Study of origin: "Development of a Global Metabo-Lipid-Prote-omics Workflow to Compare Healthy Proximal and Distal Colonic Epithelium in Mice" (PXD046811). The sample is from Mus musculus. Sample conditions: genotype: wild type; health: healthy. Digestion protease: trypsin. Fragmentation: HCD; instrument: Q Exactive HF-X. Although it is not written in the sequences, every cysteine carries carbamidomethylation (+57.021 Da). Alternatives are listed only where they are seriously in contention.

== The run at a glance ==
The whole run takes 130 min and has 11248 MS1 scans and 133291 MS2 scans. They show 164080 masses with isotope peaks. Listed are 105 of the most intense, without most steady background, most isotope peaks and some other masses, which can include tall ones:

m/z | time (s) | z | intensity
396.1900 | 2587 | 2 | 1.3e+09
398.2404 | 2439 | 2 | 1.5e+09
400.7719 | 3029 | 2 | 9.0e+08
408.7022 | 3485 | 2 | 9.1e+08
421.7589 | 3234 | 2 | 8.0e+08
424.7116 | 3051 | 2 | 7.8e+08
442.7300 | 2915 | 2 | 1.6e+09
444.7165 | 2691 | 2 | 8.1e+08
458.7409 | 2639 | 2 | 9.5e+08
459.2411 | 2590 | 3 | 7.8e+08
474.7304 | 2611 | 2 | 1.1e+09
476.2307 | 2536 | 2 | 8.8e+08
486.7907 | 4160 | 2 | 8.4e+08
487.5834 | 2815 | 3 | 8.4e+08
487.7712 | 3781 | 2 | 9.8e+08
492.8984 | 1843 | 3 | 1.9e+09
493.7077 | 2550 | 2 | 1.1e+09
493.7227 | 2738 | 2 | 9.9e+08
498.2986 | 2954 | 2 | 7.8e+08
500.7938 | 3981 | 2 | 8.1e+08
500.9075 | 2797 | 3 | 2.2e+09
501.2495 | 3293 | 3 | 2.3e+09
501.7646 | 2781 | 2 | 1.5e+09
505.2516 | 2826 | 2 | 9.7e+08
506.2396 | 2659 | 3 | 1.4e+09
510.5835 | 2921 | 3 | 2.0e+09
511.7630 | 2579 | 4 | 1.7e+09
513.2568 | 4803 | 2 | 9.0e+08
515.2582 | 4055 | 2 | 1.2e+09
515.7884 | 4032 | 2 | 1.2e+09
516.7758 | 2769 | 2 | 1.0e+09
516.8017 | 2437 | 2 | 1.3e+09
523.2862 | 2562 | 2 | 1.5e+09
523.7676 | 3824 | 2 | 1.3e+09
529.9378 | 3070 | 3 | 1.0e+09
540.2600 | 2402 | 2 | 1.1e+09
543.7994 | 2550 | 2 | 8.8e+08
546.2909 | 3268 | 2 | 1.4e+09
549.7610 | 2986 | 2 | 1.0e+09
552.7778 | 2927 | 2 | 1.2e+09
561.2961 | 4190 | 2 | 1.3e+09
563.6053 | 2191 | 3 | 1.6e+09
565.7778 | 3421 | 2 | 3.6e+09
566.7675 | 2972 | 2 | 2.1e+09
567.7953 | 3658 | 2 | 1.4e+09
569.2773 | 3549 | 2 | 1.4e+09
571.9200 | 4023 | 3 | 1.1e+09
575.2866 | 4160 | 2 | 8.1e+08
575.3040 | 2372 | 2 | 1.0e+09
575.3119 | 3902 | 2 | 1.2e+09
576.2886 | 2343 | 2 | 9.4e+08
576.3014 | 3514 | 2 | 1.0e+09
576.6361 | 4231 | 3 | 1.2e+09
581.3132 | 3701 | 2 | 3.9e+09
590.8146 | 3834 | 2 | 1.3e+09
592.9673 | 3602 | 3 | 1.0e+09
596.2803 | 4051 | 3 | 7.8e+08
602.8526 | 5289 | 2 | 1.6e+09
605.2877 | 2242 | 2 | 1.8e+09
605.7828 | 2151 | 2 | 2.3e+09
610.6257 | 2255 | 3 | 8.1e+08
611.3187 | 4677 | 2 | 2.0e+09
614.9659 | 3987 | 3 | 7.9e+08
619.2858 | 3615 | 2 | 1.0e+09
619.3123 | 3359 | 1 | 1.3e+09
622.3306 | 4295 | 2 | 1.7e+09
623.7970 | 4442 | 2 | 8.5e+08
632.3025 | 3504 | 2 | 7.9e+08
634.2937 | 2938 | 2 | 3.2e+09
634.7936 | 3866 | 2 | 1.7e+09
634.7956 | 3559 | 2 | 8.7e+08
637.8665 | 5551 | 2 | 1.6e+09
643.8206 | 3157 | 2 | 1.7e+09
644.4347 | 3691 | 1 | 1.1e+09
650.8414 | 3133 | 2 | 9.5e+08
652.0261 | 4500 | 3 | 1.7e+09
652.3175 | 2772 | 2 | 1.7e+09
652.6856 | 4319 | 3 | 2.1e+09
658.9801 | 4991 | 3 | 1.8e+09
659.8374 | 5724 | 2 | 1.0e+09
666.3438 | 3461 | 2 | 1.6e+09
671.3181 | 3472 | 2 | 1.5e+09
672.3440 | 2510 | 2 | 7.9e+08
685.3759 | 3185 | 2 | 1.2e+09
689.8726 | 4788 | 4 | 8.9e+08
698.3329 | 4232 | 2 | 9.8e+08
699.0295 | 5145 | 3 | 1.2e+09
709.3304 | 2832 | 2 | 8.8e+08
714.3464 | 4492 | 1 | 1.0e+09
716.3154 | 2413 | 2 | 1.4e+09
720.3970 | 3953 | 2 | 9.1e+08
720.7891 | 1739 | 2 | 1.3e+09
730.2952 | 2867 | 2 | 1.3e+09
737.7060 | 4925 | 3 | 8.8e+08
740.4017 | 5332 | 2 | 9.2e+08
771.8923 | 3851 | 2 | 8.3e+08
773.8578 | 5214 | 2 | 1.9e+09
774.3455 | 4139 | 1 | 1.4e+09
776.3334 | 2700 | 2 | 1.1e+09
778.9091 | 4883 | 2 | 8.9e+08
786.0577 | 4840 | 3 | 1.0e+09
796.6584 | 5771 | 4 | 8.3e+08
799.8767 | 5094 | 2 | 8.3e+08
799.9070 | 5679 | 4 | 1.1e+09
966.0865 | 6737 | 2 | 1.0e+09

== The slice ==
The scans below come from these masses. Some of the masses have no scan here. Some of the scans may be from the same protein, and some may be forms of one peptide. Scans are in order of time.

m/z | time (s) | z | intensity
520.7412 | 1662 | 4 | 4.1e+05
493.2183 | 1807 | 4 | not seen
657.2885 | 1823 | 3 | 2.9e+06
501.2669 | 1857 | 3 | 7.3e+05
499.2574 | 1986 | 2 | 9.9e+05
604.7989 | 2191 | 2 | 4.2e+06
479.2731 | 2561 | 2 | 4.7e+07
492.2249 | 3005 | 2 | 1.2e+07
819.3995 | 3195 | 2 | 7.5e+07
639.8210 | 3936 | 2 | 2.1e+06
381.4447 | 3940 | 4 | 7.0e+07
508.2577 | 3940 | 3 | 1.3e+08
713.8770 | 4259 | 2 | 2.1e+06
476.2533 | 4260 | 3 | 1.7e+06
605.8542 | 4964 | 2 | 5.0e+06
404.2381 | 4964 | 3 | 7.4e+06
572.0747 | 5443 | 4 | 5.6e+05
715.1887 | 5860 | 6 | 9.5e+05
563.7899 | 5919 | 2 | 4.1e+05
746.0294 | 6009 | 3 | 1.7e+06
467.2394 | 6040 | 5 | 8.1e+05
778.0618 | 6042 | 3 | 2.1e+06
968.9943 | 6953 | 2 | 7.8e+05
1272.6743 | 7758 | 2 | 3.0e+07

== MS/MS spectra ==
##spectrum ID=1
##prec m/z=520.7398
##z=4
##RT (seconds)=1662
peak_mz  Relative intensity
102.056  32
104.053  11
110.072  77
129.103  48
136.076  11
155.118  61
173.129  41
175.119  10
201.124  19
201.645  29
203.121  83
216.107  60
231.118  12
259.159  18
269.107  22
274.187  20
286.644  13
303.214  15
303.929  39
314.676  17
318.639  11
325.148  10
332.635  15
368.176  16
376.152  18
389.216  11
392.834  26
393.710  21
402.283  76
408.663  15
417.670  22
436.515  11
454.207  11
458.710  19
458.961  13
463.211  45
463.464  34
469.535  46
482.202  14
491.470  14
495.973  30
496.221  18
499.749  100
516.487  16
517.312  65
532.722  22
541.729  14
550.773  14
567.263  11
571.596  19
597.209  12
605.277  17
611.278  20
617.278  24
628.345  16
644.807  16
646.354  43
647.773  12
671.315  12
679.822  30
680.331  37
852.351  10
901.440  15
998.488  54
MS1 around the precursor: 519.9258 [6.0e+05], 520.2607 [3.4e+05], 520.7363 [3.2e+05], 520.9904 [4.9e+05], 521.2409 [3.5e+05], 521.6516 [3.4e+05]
Peptide matches:
  VMHTQCHSTPDS(-h2o)AEDVRK 60%
  VMHTQCHSTPDSAE(-h2o)DVRK 25%
  another sequence or form 15%
Source protein: Alpha-2-HS-glycoprotein (Ahsg, P29699)
Fragment annotation, assuming the first: 303.214 y2; 402.283 y3; 201.645 y3(2+); 517.312 y4; 259.159 y4(2+); 646.354 y5; 393.710 y7(2+); 901.440 y8; 998.488 y9; 499.749 y9(2+); 571.596 y15(3+); 617.278 y16(3+); 463.211 y16(4+); 495.973 y17(4+); 231.118 b2; 368.176 b3; 541.729 b9(2+); 647.773 b11(2+); 129.103 y1-H2O; 628.345 y5-H2O; 314.676 y5-H2O(2+); 482.202 b8-H2O(2+); 532.722 b9-H2O(2+); 203.121 a2; 516.487 precursor-NH3(4+); 269.107 internal MH; 102.056 E immonium; 104.053 M immonium; 110.072 H immonium; 463.464 y16(4+) 13C; 496.221 y17(4+) 13C

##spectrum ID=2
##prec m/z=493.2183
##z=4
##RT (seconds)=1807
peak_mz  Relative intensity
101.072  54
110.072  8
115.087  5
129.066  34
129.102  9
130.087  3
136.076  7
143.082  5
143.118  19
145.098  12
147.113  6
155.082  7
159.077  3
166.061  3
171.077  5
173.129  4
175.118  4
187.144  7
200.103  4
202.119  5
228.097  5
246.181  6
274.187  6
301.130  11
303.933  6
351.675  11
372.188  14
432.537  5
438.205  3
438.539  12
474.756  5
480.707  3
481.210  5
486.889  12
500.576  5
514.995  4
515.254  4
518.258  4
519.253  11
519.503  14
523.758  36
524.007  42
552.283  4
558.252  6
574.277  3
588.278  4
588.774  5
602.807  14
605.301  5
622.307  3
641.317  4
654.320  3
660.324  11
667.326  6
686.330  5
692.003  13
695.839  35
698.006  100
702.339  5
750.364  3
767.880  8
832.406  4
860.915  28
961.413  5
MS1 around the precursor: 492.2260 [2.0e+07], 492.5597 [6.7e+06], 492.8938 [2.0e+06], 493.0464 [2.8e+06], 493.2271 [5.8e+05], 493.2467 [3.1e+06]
Peptide matches:
  VMHTQCHSTPDSAEDVR 60%
  another sequence or form 40%
Source protein: Alpha-2-HS-glycoprotein (Ahsg, P29699), if the peptide is right
Fragment annotation: 175.118 y1; 274.187 y2; 518.258 y4; 372.188 y3-NH3; 101.072 Q immonium; 110.072 H immonium

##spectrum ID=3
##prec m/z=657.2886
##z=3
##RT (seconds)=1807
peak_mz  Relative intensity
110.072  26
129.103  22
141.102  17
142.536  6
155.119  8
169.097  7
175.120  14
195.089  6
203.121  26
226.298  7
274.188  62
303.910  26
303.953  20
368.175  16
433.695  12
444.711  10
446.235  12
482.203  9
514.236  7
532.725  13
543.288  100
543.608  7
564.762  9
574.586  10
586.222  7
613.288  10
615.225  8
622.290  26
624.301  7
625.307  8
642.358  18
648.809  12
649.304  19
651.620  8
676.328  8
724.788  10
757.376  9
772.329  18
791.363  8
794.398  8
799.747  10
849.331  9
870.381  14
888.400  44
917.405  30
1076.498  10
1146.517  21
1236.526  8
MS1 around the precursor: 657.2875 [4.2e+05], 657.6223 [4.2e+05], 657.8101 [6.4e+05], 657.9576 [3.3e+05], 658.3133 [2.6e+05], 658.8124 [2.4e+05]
Peptide matches:
  VMHTQCHSTPDSAEDVR 99%
Source protein: Alpha-2-HS-glycoprotein (Ahsg, P29699)
Fragment annotation: 175.120 y1; 274.188 y2; 676.328 y6; 791.363 y7; 888.400 y8; 444.711 y8(2+); 1076.498 y10; 870.381 y15(2+); 368.175 b3; 482.203 b8-H2O(2+); 532.725 b9-H2O(2+); 203.121 a2; 651.620 precursor-NH3(3+); 615.225 internal PDSAED; 110.072 H immonium

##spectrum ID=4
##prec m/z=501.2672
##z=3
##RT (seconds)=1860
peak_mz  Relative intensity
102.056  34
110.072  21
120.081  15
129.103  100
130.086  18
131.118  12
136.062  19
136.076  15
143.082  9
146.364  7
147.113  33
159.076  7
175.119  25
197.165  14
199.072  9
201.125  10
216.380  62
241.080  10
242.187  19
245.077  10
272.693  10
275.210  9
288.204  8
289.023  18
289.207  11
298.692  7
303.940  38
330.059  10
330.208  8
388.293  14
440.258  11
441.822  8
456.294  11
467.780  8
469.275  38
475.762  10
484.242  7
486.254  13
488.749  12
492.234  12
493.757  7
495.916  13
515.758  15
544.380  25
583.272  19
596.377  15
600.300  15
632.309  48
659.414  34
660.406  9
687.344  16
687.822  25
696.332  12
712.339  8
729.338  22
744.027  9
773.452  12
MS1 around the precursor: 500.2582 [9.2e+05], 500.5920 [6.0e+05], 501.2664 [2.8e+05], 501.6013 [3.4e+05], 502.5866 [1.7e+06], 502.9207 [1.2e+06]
Peptide matches:
  KIDENENN(deam)GVLKK 99%
Source protein: DDB1- and CUL4-associated factor 8 (Dcaf8, Q8N7N5)
Fragment annotation: 147.113 y1; 275.210 y2; 388.293 y3; 544.380 y5; 272.693 y5(2+); 659.414 y6; 330.208 y6(2+); 773.452 y7; 687.344 y12(2+); 242.187 b2; 486.254 b4; 600.300 b5; 729.338 b6; 129.103 y1-H2O; 130.086 y1-NH3; 583.272 b5-NH3; 102.056 E immonium

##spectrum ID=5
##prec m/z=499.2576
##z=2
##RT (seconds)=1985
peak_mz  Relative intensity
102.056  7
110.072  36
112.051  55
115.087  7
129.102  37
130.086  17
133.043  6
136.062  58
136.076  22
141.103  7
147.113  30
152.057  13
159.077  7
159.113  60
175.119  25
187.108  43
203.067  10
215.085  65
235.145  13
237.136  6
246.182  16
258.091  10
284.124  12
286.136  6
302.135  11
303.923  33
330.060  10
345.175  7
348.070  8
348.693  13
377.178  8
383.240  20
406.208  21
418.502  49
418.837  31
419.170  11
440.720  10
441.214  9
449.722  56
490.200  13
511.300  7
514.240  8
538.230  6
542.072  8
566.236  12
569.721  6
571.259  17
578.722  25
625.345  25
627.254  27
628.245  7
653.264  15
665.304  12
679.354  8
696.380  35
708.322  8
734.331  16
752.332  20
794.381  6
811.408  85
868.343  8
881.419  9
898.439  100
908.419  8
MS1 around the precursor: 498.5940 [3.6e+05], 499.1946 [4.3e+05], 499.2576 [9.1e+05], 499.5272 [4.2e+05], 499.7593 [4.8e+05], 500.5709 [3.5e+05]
Peptide matches:
  VSDANQHVK 99%
Source protein: Serine/threonine-protein phosphatase 2A 65 kDa regulatory subunit A alpha isoform (Ppp2r1a, Q76MZ3)
Fragment annotation: 147.113 y1; 246.182 y2; 383.240 y3; 511.300 y4; 625.345 y5; 696.380 y6; 348.693 y6(2+); 811.408 y7; 406.208 y7(2+); 898.439 y8; 449.722 y8(2+); 187.108 b2; 302.135 b3; 752.332 b7; 129.102 y1-H2O; 130.086 y1-NH3; 679.354 y6-NH3; 794.381 y7-NH3; 881.419 y8-NH3; 440.720 y8-H2O(2+); 441.214 y8-NH3(2+); 284.124 b3-H2O; 159.113 a2; 203.067 internal SD; 237.136 internal HV; 110.072 H immonium

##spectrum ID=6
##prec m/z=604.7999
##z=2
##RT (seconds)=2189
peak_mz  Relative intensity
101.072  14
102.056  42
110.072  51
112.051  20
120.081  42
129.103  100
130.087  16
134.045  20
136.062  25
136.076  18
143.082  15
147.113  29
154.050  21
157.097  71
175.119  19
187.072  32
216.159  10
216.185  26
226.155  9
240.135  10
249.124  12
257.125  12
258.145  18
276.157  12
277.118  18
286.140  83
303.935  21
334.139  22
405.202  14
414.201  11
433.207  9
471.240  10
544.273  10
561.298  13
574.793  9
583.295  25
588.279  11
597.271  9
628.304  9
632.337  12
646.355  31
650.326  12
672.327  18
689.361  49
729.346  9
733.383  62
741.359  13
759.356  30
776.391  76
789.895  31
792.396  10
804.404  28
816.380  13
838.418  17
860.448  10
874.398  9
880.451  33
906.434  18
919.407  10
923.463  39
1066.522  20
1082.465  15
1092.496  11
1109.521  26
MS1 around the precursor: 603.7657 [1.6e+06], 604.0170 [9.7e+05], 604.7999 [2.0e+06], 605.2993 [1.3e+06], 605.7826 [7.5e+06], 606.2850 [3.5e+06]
Peptide matches:
  VGEFSGANK(carb)EK 90%
Source protein: Thioredoxin (Txn, P10639)
Fragment annotation: 147.113 y1; 276.157 y2; 561.298 y4; 632.337 y5; 689.361 y6; 776.391 y7; 923.463 y8; 1109.521 y10; 157.097 b2; 286.140 b3; 433.207 b4; 130.087 y1-NH3; 544.273 y4-NH3; 672.327 y6-NH3; 759.356 y7-NH3; 906.434 y8-NH3; 1092.496 y10-NH3; 129.103 a2; 258.145 a3; 187.072 internal GE; 249.124 internal EF-CO; 277.118 internal EF; 334.139 internal GEF; 102.056 E immonium; 120.081 F immonium

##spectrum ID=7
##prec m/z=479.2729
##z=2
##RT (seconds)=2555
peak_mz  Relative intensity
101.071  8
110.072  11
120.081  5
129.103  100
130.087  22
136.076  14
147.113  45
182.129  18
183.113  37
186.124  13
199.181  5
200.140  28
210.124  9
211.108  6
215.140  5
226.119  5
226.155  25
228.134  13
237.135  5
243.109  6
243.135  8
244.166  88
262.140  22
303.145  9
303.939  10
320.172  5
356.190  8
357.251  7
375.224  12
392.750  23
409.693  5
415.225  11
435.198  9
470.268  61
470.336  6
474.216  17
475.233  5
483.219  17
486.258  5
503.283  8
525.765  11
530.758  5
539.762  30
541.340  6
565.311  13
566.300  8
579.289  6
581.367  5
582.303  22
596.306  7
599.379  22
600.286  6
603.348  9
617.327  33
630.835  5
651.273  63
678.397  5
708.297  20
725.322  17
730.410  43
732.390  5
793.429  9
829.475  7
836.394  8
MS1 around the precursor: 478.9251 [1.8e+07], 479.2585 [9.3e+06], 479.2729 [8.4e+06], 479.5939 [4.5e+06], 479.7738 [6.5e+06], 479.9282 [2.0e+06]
Peptide matches:
  QVLNQIDK 99%
Source protein: Alpha-2-HS-glycoprotein (Ahsg, P29699)
Fragment annotation: 147.113 y1; 262.140 y2; 375.224 y3; 503.283 y4; 617.327 y5; 730.410 y6; 829.475 y7; 228.134 b2; 129.103 y1-H2O; 130.087 y1-NH3; 486.258 y4-NH3; 210.124 b2-H2O; 211.108 b2-NH3; 565.311 b5-H2O; 678.397 b6-H2O; 101.071 a1; 200.140 a2; 470.268 precursor-H2O(2+)
Looks chimeric with: YRDTDGKELLPK (3+), giving 244.166 y2; 320.172 b2; 357.251 y3; 435.198 b3; 470.336 y4; 599.379 y5; 651.273 b5; 708.297 b6; 836.394 b7

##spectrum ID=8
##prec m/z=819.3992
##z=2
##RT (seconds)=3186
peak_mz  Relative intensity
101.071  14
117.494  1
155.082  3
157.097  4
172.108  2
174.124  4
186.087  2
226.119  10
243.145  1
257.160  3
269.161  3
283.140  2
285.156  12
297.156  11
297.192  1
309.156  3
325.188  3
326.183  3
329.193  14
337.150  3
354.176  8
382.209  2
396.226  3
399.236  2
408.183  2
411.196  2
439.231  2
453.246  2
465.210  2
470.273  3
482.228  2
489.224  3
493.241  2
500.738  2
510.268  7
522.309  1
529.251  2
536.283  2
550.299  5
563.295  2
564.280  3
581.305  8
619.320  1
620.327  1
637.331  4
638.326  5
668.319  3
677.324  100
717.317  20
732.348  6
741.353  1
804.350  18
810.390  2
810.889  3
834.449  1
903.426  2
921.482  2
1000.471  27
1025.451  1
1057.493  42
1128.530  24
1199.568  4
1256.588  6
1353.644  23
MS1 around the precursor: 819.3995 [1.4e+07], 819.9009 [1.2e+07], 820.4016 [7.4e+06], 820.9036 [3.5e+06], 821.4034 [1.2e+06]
Peptide matches:
  VGQPGAAGPVSPMCPGR 99%
Source protein: Alpha-2-HS-glycoprotein (Ahsg, P29699)
Fragment annotation: 329.193 y3; 489.224 y4; 717.317 y6; 804.350 y7; 903.426 y8; 1000.471 y9; 500.738 y9(2+); 1057.493 y10; 529.251 y10(2+); 1128.530 y11; 1199.568 y12; 1256.588 y13; 1353.644 y14; 677.324 y14(2+); 741.353 y15(2+); 157.097 b2; 285.156 b3; 382.209 b4; 439.231 b5; 510.268 b6; 581.305 b7; 638.326 b8; 834.449 b10; 921.482 b11; 668.319 y14-H2O(2+); 732.348 y15-H2O(2+); 493.241 b6-NH3; 563.295 b7-H2O; 564.280 b7-NH3; 257.160 a3; 810.390 precursor-H2O(2+); 810.889 precursor-NH3(2+); 155.082 internal PG; 186.087 internal GQ; 226.119 internal QP; 283.140 internal GQP; 297.156 internal PGAA; 325.188 internal AGPV; 354.176 internal QPGA; 101.071 Q immonium

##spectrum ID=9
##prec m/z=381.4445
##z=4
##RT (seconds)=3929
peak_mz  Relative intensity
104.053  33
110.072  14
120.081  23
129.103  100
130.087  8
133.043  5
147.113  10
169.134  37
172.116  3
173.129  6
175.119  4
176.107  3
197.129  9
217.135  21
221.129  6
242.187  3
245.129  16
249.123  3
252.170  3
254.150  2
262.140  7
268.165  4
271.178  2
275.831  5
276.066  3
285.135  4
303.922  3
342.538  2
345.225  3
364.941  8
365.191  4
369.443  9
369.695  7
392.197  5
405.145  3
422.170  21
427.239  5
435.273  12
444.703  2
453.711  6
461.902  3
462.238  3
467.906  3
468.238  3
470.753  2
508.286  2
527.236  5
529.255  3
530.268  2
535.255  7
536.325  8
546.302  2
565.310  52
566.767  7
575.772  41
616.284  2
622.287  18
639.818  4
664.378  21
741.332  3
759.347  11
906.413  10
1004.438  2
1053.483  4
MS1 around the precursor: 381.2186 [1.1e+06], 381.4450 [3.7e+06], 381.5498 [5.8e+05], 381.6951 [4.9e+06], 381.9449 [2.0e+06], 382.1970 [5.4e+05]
Peptide matches:
  MIKPFFHSLCDK 99%
Source protein: Thioredoxin (Txn, P10639)
Fragment annotation: 147.113 y1; 262.140 y2; 422.170 y3; 535.255 y4; 622.287 y5; 759.347 y6; 906.413 y7; 453.711 y7(2+); 1053.483 y8; 575.772 y9(2+); 639.818 y10(2+); 245.129 b2; 129.103 y1-H2O; 130.087 y1-NH3; 405.145 y3-NH3; 741.332 y6-H2O; 444.703 y7-H2O(2+); 566.767 y9-H2O(2+); 217.135 a2; 242.187 internal IK; 276.066 internal CD; 285.135 internal FH; 392.197 internal PFF; 529.255 internal PFFH; 616.284 internal PFFHS; 104.053 M immonium; 110.072 H immonium; 120.081 F immonium; 133.043 C(cam) immonium

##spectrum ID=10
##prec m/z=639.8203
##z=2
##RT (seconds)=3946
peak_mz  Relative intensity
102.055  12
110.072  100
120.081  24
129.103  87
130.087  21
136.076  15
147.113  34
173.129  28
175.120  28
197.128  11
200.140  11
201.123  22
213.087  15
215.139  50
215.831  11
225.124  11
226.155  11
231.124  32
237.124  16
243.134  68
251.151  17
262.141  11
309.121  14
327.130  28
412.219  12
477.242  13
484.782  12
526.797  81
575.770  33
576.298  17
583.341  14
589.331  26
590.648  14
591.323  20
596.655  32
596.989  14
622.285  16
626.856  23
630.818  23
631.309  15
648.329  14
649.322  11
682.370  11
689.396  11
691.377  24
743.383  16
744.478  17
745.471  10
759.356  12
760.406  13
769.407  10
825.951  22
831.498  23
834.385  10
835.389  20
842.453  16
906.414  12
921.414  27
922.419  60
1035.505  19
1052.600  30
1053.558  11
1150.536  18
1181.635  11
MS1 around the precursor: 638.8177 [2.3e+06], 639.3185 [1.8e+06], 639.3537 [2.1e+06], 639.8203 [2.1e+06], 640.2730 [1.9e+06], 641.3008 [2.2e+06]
Compared with scan 9, the neutral mass is about 244.12 Da lighter. The peaks in common include that scan's y1, y2, y5, y6, y7 and y9(2+).
Peptide matches:
  KPFFHSLCDK 95%
Source protein: Thioredoxin (Txn, P10639)
Fragment annotation: 147.113 y1; 262.141 y2; 622.285 y5; 759.356 y6; 906.414 y7; 1150.536 y9; 575.770 y9(2+); 226.155 b2; 129.103 y1-H2O; 130.087 y1-NH3; 630.818 precursor-H2O(2+); 631.309 precursor-NH3(2+); 110.072 H immonium; 120.081 F immonium

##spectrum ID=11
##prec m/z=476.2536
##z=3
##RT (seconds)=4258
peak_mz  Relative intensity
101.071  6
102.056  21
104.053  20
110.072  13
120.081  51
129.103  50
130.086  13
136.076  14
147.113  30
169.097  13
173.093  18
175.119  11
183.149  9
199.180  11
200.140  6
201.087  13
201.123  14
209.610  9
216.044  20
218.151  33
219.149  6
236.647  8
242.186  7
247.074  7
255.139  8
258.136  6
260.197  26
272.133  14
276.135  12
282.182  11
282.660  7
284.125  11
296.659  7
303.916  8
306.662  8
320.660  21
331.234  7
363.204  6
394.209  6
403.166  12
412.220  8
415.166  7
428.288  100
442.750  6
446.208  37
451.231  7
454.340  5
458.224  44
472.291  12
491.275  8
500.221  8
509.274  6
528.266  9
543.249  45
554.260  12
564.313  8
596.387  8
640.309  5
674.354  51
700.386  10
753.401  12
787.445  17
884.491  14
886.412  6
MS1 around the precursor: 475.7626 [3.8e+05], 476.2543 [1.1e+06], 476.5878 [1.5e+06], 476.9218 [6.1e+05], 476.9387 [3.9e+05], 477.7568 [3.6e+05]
Peptide matches:
  AKDMPPLMDPALK 99%
Source protein: Glutathione S-transferase theta-3 (Gstt3, Q99L20)
Fragment annotation: 147.113 y1; 260.197 y2; 331.234 y3; 428.288 y4; 674.354 y6; 787.445 y7; 884.491 y8; 442.750 y8(2+); 491.275 y9(2+); 200.140 b2; 446.208 b4; 272.133 b5(2+); 640.309 b6; 320.660 b6(2+); 753.401 b7; 129.103 y1-H2O; 130.086 y1-NH3; 242.186 y2-H2O; 169.097 internal PA; 247.074 internal DM; 282.182 internal PAL; 284.125 internal DPA; 415.166 internal MDPA; 104.053 M immonium

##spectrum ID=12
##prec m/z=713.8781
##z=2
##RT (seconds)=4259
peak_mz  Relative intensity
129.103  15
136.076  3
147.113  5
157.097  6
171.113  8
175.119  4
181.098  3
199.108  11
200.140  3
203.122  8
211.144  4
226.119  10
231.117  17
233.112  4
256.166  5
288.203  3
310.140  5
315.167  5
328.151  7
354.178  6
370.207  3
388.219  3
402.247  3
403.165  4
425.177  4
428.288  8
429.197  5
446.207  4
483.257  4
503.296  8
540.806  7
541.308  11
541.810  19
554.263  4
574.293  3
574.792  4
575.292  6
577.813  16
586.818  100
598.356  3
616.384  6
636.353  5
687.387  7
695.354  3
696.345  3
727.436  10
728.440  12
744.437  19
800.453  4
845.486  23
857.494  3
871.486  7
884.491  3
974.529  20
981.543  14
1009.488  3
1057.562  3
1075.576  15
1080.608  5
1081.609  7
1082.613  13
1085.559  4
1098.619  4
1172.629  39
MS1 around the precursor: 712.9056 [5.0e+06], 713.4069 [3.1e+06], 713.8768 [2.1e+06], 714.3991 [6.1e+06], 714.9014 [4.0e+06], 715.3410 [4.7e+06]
The same neutral mass as scan 11, at another charge and at about the same time. Recurring here: scan 11's b2, b4, y1, y4 and y8.
Peptide matches:
  AKDMPPLMDPALK 90%
Source protein: Glutathione S-transferase theta-3 (Gstt3, Q99L20)
Fragment annotation: 147.113 y1; 428.288 y4; 884.491 y8; 981.543 y9; 200.140 b2; 315.167 b3; 446.207 b4; 129.103 y1-H2O
Looks chimeric with: VGVPTETGALTLNR (2+), giving 157.097 b2; 175.119 y1; 256.166 b3; 402.247 y3; 503.296 y4; 744.437 y7; 845.486 y8; 974.529 y9; 1075.576 y10; 1172.629 y11

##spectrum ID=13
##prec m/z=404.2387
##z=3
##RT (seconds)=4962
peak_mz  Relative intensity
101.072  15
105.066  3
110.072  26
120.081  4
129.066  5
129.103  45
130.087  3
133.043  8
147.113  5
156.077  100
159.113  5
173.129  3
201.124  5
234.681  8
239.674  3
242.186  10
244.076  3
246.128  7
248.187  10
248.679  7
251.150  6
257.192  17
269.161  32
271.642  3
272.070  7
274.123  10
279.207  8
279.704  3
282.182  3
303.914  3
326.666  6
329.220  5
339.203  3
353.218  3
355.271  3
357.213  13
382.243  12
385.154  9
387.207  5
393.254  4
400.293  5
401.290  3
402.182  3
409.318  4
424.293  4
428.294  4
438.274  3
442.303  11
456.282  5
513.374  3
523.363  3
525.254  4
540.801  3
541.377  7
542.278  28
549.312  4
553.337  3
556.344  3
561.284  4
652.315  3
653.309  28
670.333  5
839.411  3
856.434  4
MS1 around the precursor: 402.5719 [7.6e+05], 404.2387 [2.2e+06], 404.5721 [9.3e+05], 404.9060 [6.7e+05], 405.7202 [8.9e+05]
Peptide matches:
  LKLSVQCLLH 99%
Source protein: Glutathione S-transferase theta-3 (Gstt3, Q99L20)
Fragment annotation: 156.077 y1; 269.161 y2; 382.243 y3; 542.278 y4; 271.642 y4(2+); 670.333 y5; 856.434 y7; 549.312 y9(2+); 242.186 b2; 355.271 b3; 442.303 b4; 541.377 b5; 251.150 y2-H2O; 653.309 y5-NH3; 839.411 y7-NH3; 540.801 y9-NH3(2+); 424.293 b4-H2O; 523.363 b5-H2O; 513.374 a5; 173.129 internal LS-CO; 201.124 internal LS; 246.128 internal CL-CO; 274.123 internal CL; 329.220 internal KLS; 387.207 internal CLL; 402.182 internal QCL; 101.072 Q immonium; 110.072 H immonium; 133.043 C(cam) immonium

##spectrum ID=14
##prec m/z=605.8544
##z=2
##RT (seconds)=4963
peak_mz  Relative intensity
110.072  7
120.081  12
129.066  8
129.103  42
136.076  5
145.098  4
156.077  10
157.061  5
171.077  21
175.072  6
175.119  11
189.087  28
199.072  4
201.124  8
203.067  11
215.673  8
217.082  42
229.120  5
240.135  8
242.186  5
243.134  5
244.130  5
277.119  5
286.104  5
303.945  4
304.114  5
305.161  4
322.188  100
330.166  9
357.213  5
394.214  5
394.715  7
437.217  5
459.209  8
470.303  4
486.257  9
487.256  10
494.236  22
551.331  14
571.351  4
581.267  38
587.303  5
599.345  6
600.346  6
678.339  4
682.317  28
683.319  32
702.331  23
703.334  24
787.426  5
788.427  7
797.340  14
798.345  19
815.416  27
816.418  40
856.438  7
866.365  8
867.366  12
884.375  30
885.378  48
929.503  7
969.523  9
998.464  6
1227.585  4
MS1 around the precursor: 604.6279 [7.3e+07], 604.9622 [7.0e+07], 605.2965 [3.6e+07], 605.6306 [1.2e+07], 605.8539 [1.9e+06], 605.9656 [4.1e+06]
Same neutral mass as scan 13, at another charge and at about the same time. Recurring here: scan 13's b2, y1 and y7.
Peptide matches:
  LKLSVQCLLH 85%
  KLLSVQCLLH 5%
Source protein: Glutathione S-transferase theta-3 (Gstt3, Q99L20)
Fragment annotation, assuming the first: 156.077 y1; 856.438 y7; 969.523 y8; 242.186 b2; 110.072 H immonium
Looks chimeric with: TDLEKDIISDTSGDFR (3+), giving 175.119 y1; 217.082 b2; 322.188 y2; 330.166 b3; 437.217 y3; 459.209 b4; 494.236 y4; 581.267 y5; 587.303 b5; 682.317 y6; 702.331 b6; 797.340 y7; 815.416 b7; 884.375 y8

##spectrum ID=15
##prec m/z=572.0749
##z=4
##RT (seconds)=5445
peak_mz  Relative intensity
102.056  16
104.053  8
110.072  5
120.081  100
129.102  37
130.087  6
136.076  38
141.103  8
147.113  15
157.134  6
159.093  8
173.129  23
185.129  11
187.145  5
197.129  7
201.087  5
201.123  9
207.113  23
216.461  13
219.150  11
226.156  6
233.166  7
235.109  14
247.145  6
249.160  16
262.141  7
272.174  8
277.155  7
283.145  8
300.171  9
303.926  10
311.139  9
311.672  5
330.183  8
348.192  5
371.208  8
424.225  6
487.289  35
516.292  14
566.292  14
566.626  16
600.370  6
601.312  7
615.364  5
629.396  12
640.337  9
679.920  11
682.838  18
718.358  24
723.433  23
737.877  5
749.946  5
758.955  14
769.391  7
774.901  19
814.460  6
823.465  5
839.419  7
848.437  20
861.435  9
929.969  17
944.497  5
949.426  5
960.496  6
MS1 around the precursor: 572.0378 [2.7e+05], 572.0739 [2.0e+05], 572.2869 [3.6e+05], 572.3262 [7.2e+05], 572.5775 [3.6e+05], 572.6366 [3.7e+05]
Peptide matches:
  IWAPTAEASTELTGLKEVIKK 90%
Source protein: DDB1- and CUL4-associated factor 8 (Dcaf8, Q8N7N5)
Fragment annotation: 147.113 y1; 629.396 y11(2+); 679.920 y12(2+); 723.433 y13(2+); 758.955 y14(2+); 823.465 y15(2+); 300.171 b2; 371.208 b3; 640.337 b6; 769.391 b7; 129.102 y1-H2O; 130.087 y1-NH3; 749.946 y14-H2O(2+); 814.460 y15-H2O(2+); 272.174 a2; 102.056 E immonium; 159.093 W immonium

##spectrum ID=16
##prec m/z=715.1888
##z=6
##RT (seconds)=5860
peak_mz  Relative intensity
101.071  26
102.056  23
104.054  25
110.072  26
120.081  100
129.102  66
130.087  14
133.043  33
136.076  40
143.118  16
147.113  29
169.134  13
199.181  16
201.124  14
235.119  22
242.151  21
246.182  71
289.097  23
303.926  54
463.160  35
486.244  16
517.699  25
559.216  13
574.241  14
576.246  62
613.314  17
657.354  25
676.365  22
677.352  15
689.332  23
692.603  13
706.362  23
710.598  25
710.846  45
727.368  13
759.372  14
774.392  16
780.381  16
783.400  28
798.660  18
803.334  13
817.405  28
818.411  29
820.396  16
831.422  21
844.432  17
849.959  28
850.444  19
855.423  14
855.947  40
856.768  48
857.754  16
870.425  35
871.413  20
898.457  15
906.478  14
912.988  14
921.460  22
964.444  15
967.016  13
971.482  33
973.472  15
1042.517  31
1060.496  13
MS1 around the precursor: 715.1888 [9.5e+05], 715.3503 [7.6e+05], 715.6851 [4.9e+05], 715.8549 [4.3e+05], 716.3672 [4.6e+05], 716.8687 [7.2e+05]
Peptide matches:
  SSCQIIQFMEGDKGGVVNCLEPHPHLPVLATSGLDHDVK isolated at M+1 85%
  another sequence or form 15%
Source protein: DDB1- and CUL4-associated factor 8 (Dcaf8, Q8N7N5)
Fragment annotation: 147.113 y1; 246.182 y2; 783.400 y7; 870.425 y8; 971.482 y9; 486.244 y9(2+); 1042.517 y10; 676.365 y13(2+); 849.959 y16(2+); 967.016 y18(2+); 463.160 b4; 576.246 b5; 689.332 b6; 964.444 b8; 129.102 y1-H2O; 130.087 y1-NH3; 559.216 b5-NH3; 101.071 Q immonium; 102.056 E immonium; 104.054 M immonium; 110.072 H immonium; 120.081 F immonium; 133.043 C(cam) immonium

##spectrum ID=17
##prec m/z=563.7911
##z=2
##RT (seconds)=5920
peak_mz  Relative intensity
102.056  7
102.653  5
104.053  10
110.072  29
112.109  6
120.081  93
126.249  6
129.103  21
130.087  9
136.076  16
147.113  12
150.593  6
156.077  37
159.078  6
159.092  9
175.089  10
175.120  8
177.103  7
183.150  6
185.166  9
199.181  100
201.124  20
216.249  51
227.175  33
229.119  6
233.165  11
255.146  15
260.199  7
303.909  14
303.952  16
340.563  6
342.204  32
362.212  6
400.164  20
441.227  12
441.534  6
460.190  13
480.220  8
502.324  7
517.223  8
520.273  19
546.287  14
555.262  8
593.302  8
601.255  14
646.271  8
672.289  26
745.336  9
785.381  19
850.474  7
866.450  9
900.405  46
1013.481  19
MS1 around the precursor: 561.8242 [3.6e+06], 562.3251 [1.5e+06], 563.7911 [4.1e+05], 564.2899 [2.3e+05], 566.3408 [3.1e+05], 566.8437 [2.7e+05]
Peptide matches:
  ILDIACWVH 99%
Source protein: Cathepsin D (Ctsd, P18242)
Fragment annotation: 156.077 y1; 255.146 y2; 441.227 y3; 601.255 y4; 672.289 y5; 785.381 y6; 900.405 y7; 1013.481 y8; 227.175 b2; 342.204 b3; 199.181 a2; 201.124 internal LD-CO; 229.119 internal LD; 460.190 internal DIAC; 517.223 internal ACWV; 110.072 H immonium; 159.092 W immonium

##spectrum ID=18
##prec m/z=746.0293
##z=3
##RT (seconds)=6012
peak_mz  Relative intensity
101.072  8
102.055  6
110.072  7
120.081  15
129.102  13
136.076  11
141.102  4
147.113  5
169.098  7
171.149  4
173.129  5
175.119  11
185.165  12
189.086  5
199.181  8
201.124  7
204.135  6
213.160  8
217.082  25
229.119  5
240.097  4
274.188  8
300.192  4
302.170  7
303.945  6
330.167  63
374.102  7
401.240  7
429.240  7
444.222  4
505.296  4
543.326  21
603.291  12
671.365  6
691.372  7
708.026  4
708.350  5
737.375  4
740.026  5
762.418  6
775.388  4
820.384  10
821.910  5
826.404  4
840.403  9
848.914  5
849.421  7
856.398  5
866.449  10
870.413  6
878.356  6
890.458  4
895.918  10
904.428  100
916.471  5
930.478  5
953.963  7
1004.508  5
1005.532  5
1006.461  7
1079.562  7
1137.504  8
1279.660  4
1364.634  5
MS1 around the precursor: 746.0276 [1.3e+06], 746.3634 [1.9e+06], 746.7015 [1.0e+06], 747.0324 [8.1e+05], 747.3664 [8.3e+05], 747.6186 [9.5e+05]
Peptide matches:
  TDLVPAFQNLMKDCEAEVR 99%
Source protein: Serine/threonine-protein phosphatase 2A 65 kDa regulatory subunit A alpha isoform (Ppp2r1a, Q76MZ3)
Fragment annotation: 175.119 y1; 274.188 y2; 1006.461 y8; 1137.504 y9; 1364.634 y11; 820.384 y13(2+); 904.428 y15(2+); 953.963 y16(2+); 217.082 b2; 330.167 b3; 429.240 b4; 737.375 b13(2+); 895.918 y15-NH3(2+); 189.086 a2; 302.170 a3; 401.240 a4; 740.026 precursor-H2O(3+); 141.102 internal PA-CO; 169.098 internal PA; 185.165 internal LV-CO; 201.124 internal DL-CO; 213.160 internal LV; 229.119 internal DL; 444.222 internal PAFQ; 101.072 Q immonium; 102.055 E immonium; 120.081 F immonium

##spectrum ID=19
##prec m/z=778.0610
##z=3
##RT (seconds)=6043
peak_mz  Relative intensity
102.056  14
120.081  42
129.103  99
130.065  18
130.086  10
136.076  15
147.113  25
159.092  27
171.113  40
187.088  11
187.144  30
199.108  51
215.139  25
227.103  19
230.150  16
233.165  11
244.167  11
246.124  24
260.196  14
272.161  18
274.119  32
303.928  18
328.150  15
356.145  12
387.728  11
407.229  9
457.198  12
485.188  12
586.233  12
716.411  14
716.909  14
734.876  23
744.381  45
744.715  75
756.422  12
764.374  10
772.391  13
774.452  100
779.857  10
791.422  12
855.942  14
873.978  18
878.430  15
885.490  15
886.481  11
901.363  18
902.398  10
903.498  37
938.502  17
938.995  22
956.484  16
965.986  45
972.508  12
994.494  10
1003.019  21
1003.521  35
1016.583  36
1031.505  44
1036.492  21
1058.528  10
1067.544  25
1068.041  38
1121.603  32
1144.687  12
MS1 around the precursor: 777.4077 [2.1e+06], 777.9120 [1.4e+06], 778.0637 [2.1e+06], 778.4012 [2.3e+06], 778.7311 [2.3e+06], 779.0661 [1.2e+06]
Peptide matches:
  TPEEESIDWTKIEPGVNFLK 99%
Source protein: Vesicular integral-membrane protein VIP36 (Lman2, Q9DBH5)
Fragment annotation: 147.113 y1; 260.196 y2; 774.452 y7; 387.728 y7(2+); 903.498 y8; 1016.583 y9; 1144.687 y10; 716.411 y12(2+); 873.978 y15(2+); 938.502 y16(2+); 1003.019 y17(2+); 1067.544 y18(2+); 744.381 y19(3+); 199.108 b2; 328.150 b3; 457.198 b4; 586.233 b5; 901.363 b8; 779.857 b13(2+); 129.103 y1-H2O; 130.086 y1-NH3; 885.490 y8-H2O; 886.481 y8-NH3; 994.494 y17-NH3(2+); 1058.528 y18-H2O(2+); 171.113 a2; 772.391 precursor-NH3(3+); 227.103 internal PE; 230.150 internal TK; 356.145 internal PEE; 485.188 internal PEEE; 102.056 E immonium; 120.081 F immonium; 159.092 W immonium; 716.909 y12(2+) 13C; 744.715 y19(3+) 13C; 1003.521 y17(2+) 13C; 1068.041 y18(2+) 13C

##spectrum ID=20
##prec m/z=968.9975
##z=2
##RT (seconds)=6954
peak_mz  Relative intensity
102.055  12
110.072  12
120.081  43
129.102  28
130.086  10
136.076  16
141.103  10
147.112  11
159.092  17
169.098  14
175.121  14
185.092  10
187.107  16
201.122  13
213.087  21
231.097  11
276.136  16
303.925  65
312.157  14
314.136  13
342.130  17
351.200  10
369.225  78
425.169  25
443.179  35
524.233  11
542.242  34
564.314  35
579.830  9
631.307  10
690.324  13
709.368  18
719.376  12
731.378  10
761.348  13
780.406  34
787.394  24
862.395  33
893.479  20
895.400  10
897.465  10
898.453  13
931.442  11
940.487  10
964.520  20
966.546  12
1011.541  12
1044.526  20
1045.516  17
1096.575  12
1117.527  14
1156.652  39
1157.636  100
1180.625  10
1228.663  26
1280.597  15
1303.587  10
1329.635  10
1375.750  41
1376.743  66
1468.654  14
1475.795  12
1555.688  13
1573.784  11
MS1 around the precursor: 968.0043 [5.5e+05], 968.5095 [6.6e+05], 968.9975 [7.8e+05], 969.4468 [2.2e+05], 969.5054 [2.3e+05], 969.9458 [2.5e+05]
Peptide matches: unassigned

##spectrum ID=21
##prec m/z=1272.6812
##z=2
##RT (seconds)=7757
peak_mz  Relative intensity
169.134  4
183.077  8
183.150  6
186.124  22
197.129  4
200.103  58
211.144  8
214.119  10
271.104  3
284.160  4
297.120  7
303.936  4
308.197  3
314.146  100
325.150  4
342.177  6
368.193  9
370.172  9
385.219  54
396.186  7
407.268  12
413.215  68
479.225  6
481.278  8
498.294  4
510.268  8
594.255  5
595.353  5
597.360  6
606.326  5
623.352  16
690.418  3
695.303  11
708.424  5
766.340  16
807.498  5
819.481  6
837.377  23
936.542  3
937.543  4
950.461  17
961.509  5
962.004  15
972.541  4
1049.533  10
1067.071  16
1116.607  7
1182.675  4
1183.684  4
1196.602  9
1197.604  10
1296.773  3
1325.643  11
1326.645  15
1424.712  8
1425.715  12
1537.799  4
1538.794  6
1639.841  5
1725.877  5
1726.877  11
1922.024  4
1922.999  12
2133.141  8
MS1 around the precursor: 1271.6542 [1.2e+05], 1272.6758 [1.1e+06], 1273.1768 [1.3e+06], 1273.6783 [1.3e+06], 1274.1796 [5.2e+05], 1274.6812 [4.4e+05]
Peptide matches:
  AQNVPLPVSTLVEFVIAATDCTAK 90%
Source protein: Alpha-2-HS-glycoprotein (Ahsg, P29699)
Fragment annotation: 479.225 y4; 594.255 y5; 695.303 y6; 766.340 y7; 837.377 y8; 950.461 y9; 1049.533 y10; 1196.602 y11; 1325.643 y12; 1424.712 y13; 1537.799 y14; 1725.877 y16; 961.509 y18(2+); 200.103 b2; 314.146 b3; 413.215 b4; 510.268 b5; 623.352 b6; 819.481 b8; 183.077 b2-NH3; 297.120 b3-NH3; 396.186 b4-NH3; 606.326 b6-NH3; 385.219 a4; 595.353 a6; 169.134 internal VP-CO; 183.150 internal PL-CO; 186.124 internal NV-CO; 197.129 internal VP; 211.144 internal PL; 214.119 internal NV; 284.160 internal PVS; 308.197 internal PLP; 342.177 internal QNV; 407.268 internal VPLP; 498.294 internal PVSTL; 597.360 internal PVSTLV; 1197.604 y11 13C; 1326.645 y12 13C; 1425.715 y13 13C; 1538.794 y14 13C

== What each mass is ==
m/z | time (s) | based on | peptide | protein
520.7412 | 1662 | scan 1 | VMHTQCHSTPDS(-h2o)AEDVRK (site uncertain) | Ahsg
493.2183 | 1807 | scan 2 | VMHTQCHSTPDSAEDVR (uncertain) | Ahsg, if the peptide is right
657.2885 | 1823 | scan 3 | VMHTQCHSTPDSAEDVR | Ahsg
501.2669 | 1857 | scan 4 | KIDENENN(deam)GVLKK | Dcaf8
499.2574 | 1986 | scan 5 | VSDANQHVK | Ppp2r1a
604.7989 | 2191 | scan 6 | VGEFSGANK(carb)EK | Txn
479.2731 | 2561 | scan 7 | QVLNQIDK | Ahsg
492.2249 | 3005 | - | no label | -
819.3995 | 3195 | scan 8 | VGQPGAAGPVSPMCPGR | Ahsg
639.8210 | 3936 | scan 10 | KPFFHSLCDK | Txn
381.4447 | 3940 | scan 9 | MIKPFFHSLCDK | Txn
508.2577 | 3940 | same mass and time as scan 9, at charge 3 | MIKPFFHSLCDK | Txn
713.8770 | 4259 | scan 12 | AKDMPPLMDPALK | Gstt3
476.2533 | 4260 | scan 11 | AKDMPPLMDPALK | Gstt3
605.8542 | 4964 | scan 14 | LKLSVQCLLH | Gstt3
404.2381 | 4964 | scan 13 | LKLSVQCLLH | Gstt3
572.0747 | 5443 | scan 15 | IWAPTAEASTELTGLKEVIKK | Dcaf8
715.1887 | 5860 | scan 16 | SSCQIIQFMEGDKGGVVNCLEPHPHLPVLATSGLDHDVK isolated at M+1 | Dcaf8
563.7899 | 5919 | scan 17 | ILDIACWVH | Ctsd
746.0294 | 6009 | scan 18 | TDLVPAFQNLMKDCEAEVR | Ppp2r1a
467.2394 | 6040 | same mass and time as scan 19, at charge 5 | TPEEESIDWTKIEPGVNFLK | Lman2
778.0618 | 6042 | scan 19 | TPEEESIDWTKIEPGVNFLK | Lman2
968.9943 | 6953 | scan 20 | no label | -
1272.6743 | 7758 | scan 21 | AQNVPLPVSTLVEFVIAATDCTAK | Ahsg

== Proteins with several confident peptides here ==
- Scans 1, 3, 7, 8 and 21: 5 peptides of Alpha-2-HS-glycoprotein (Ahsg, P29699). These scans cover residues 58-65, 127-144, 188-211 and 323-339 of its 345 residues. Scan 2 may belong here too.
- Scans 4, 15 and 16: 3 peptides of DDB1- and CUL4-associated factor 8 (Dcaf8, Q8N7N5). These scans cover residues 357-369 and 459-518 of its 591 residues.
- Scans 5 and 18: 2 peptides of Serine/threonine-protein phosphatase 2A 65 kDa regulatory subunit A alpha isoform (Ppp2r1a, Q76MZ3). These scans cover residues 281-299 and 334-342 of its 589 residues.
- Scans 6, 9 and 10: 3 peptides of Thioredoxin (Txn, P10639). These scans cover residues 37-48 and 86-96 of its 105 residues.
- Scans 11, 12, 13 and 14: 2 peptides of Glutathione S-transferase theta-3 (Gstt3, Q99L20). These scans cover residues 217-229 and 232-241 of its 241 residues.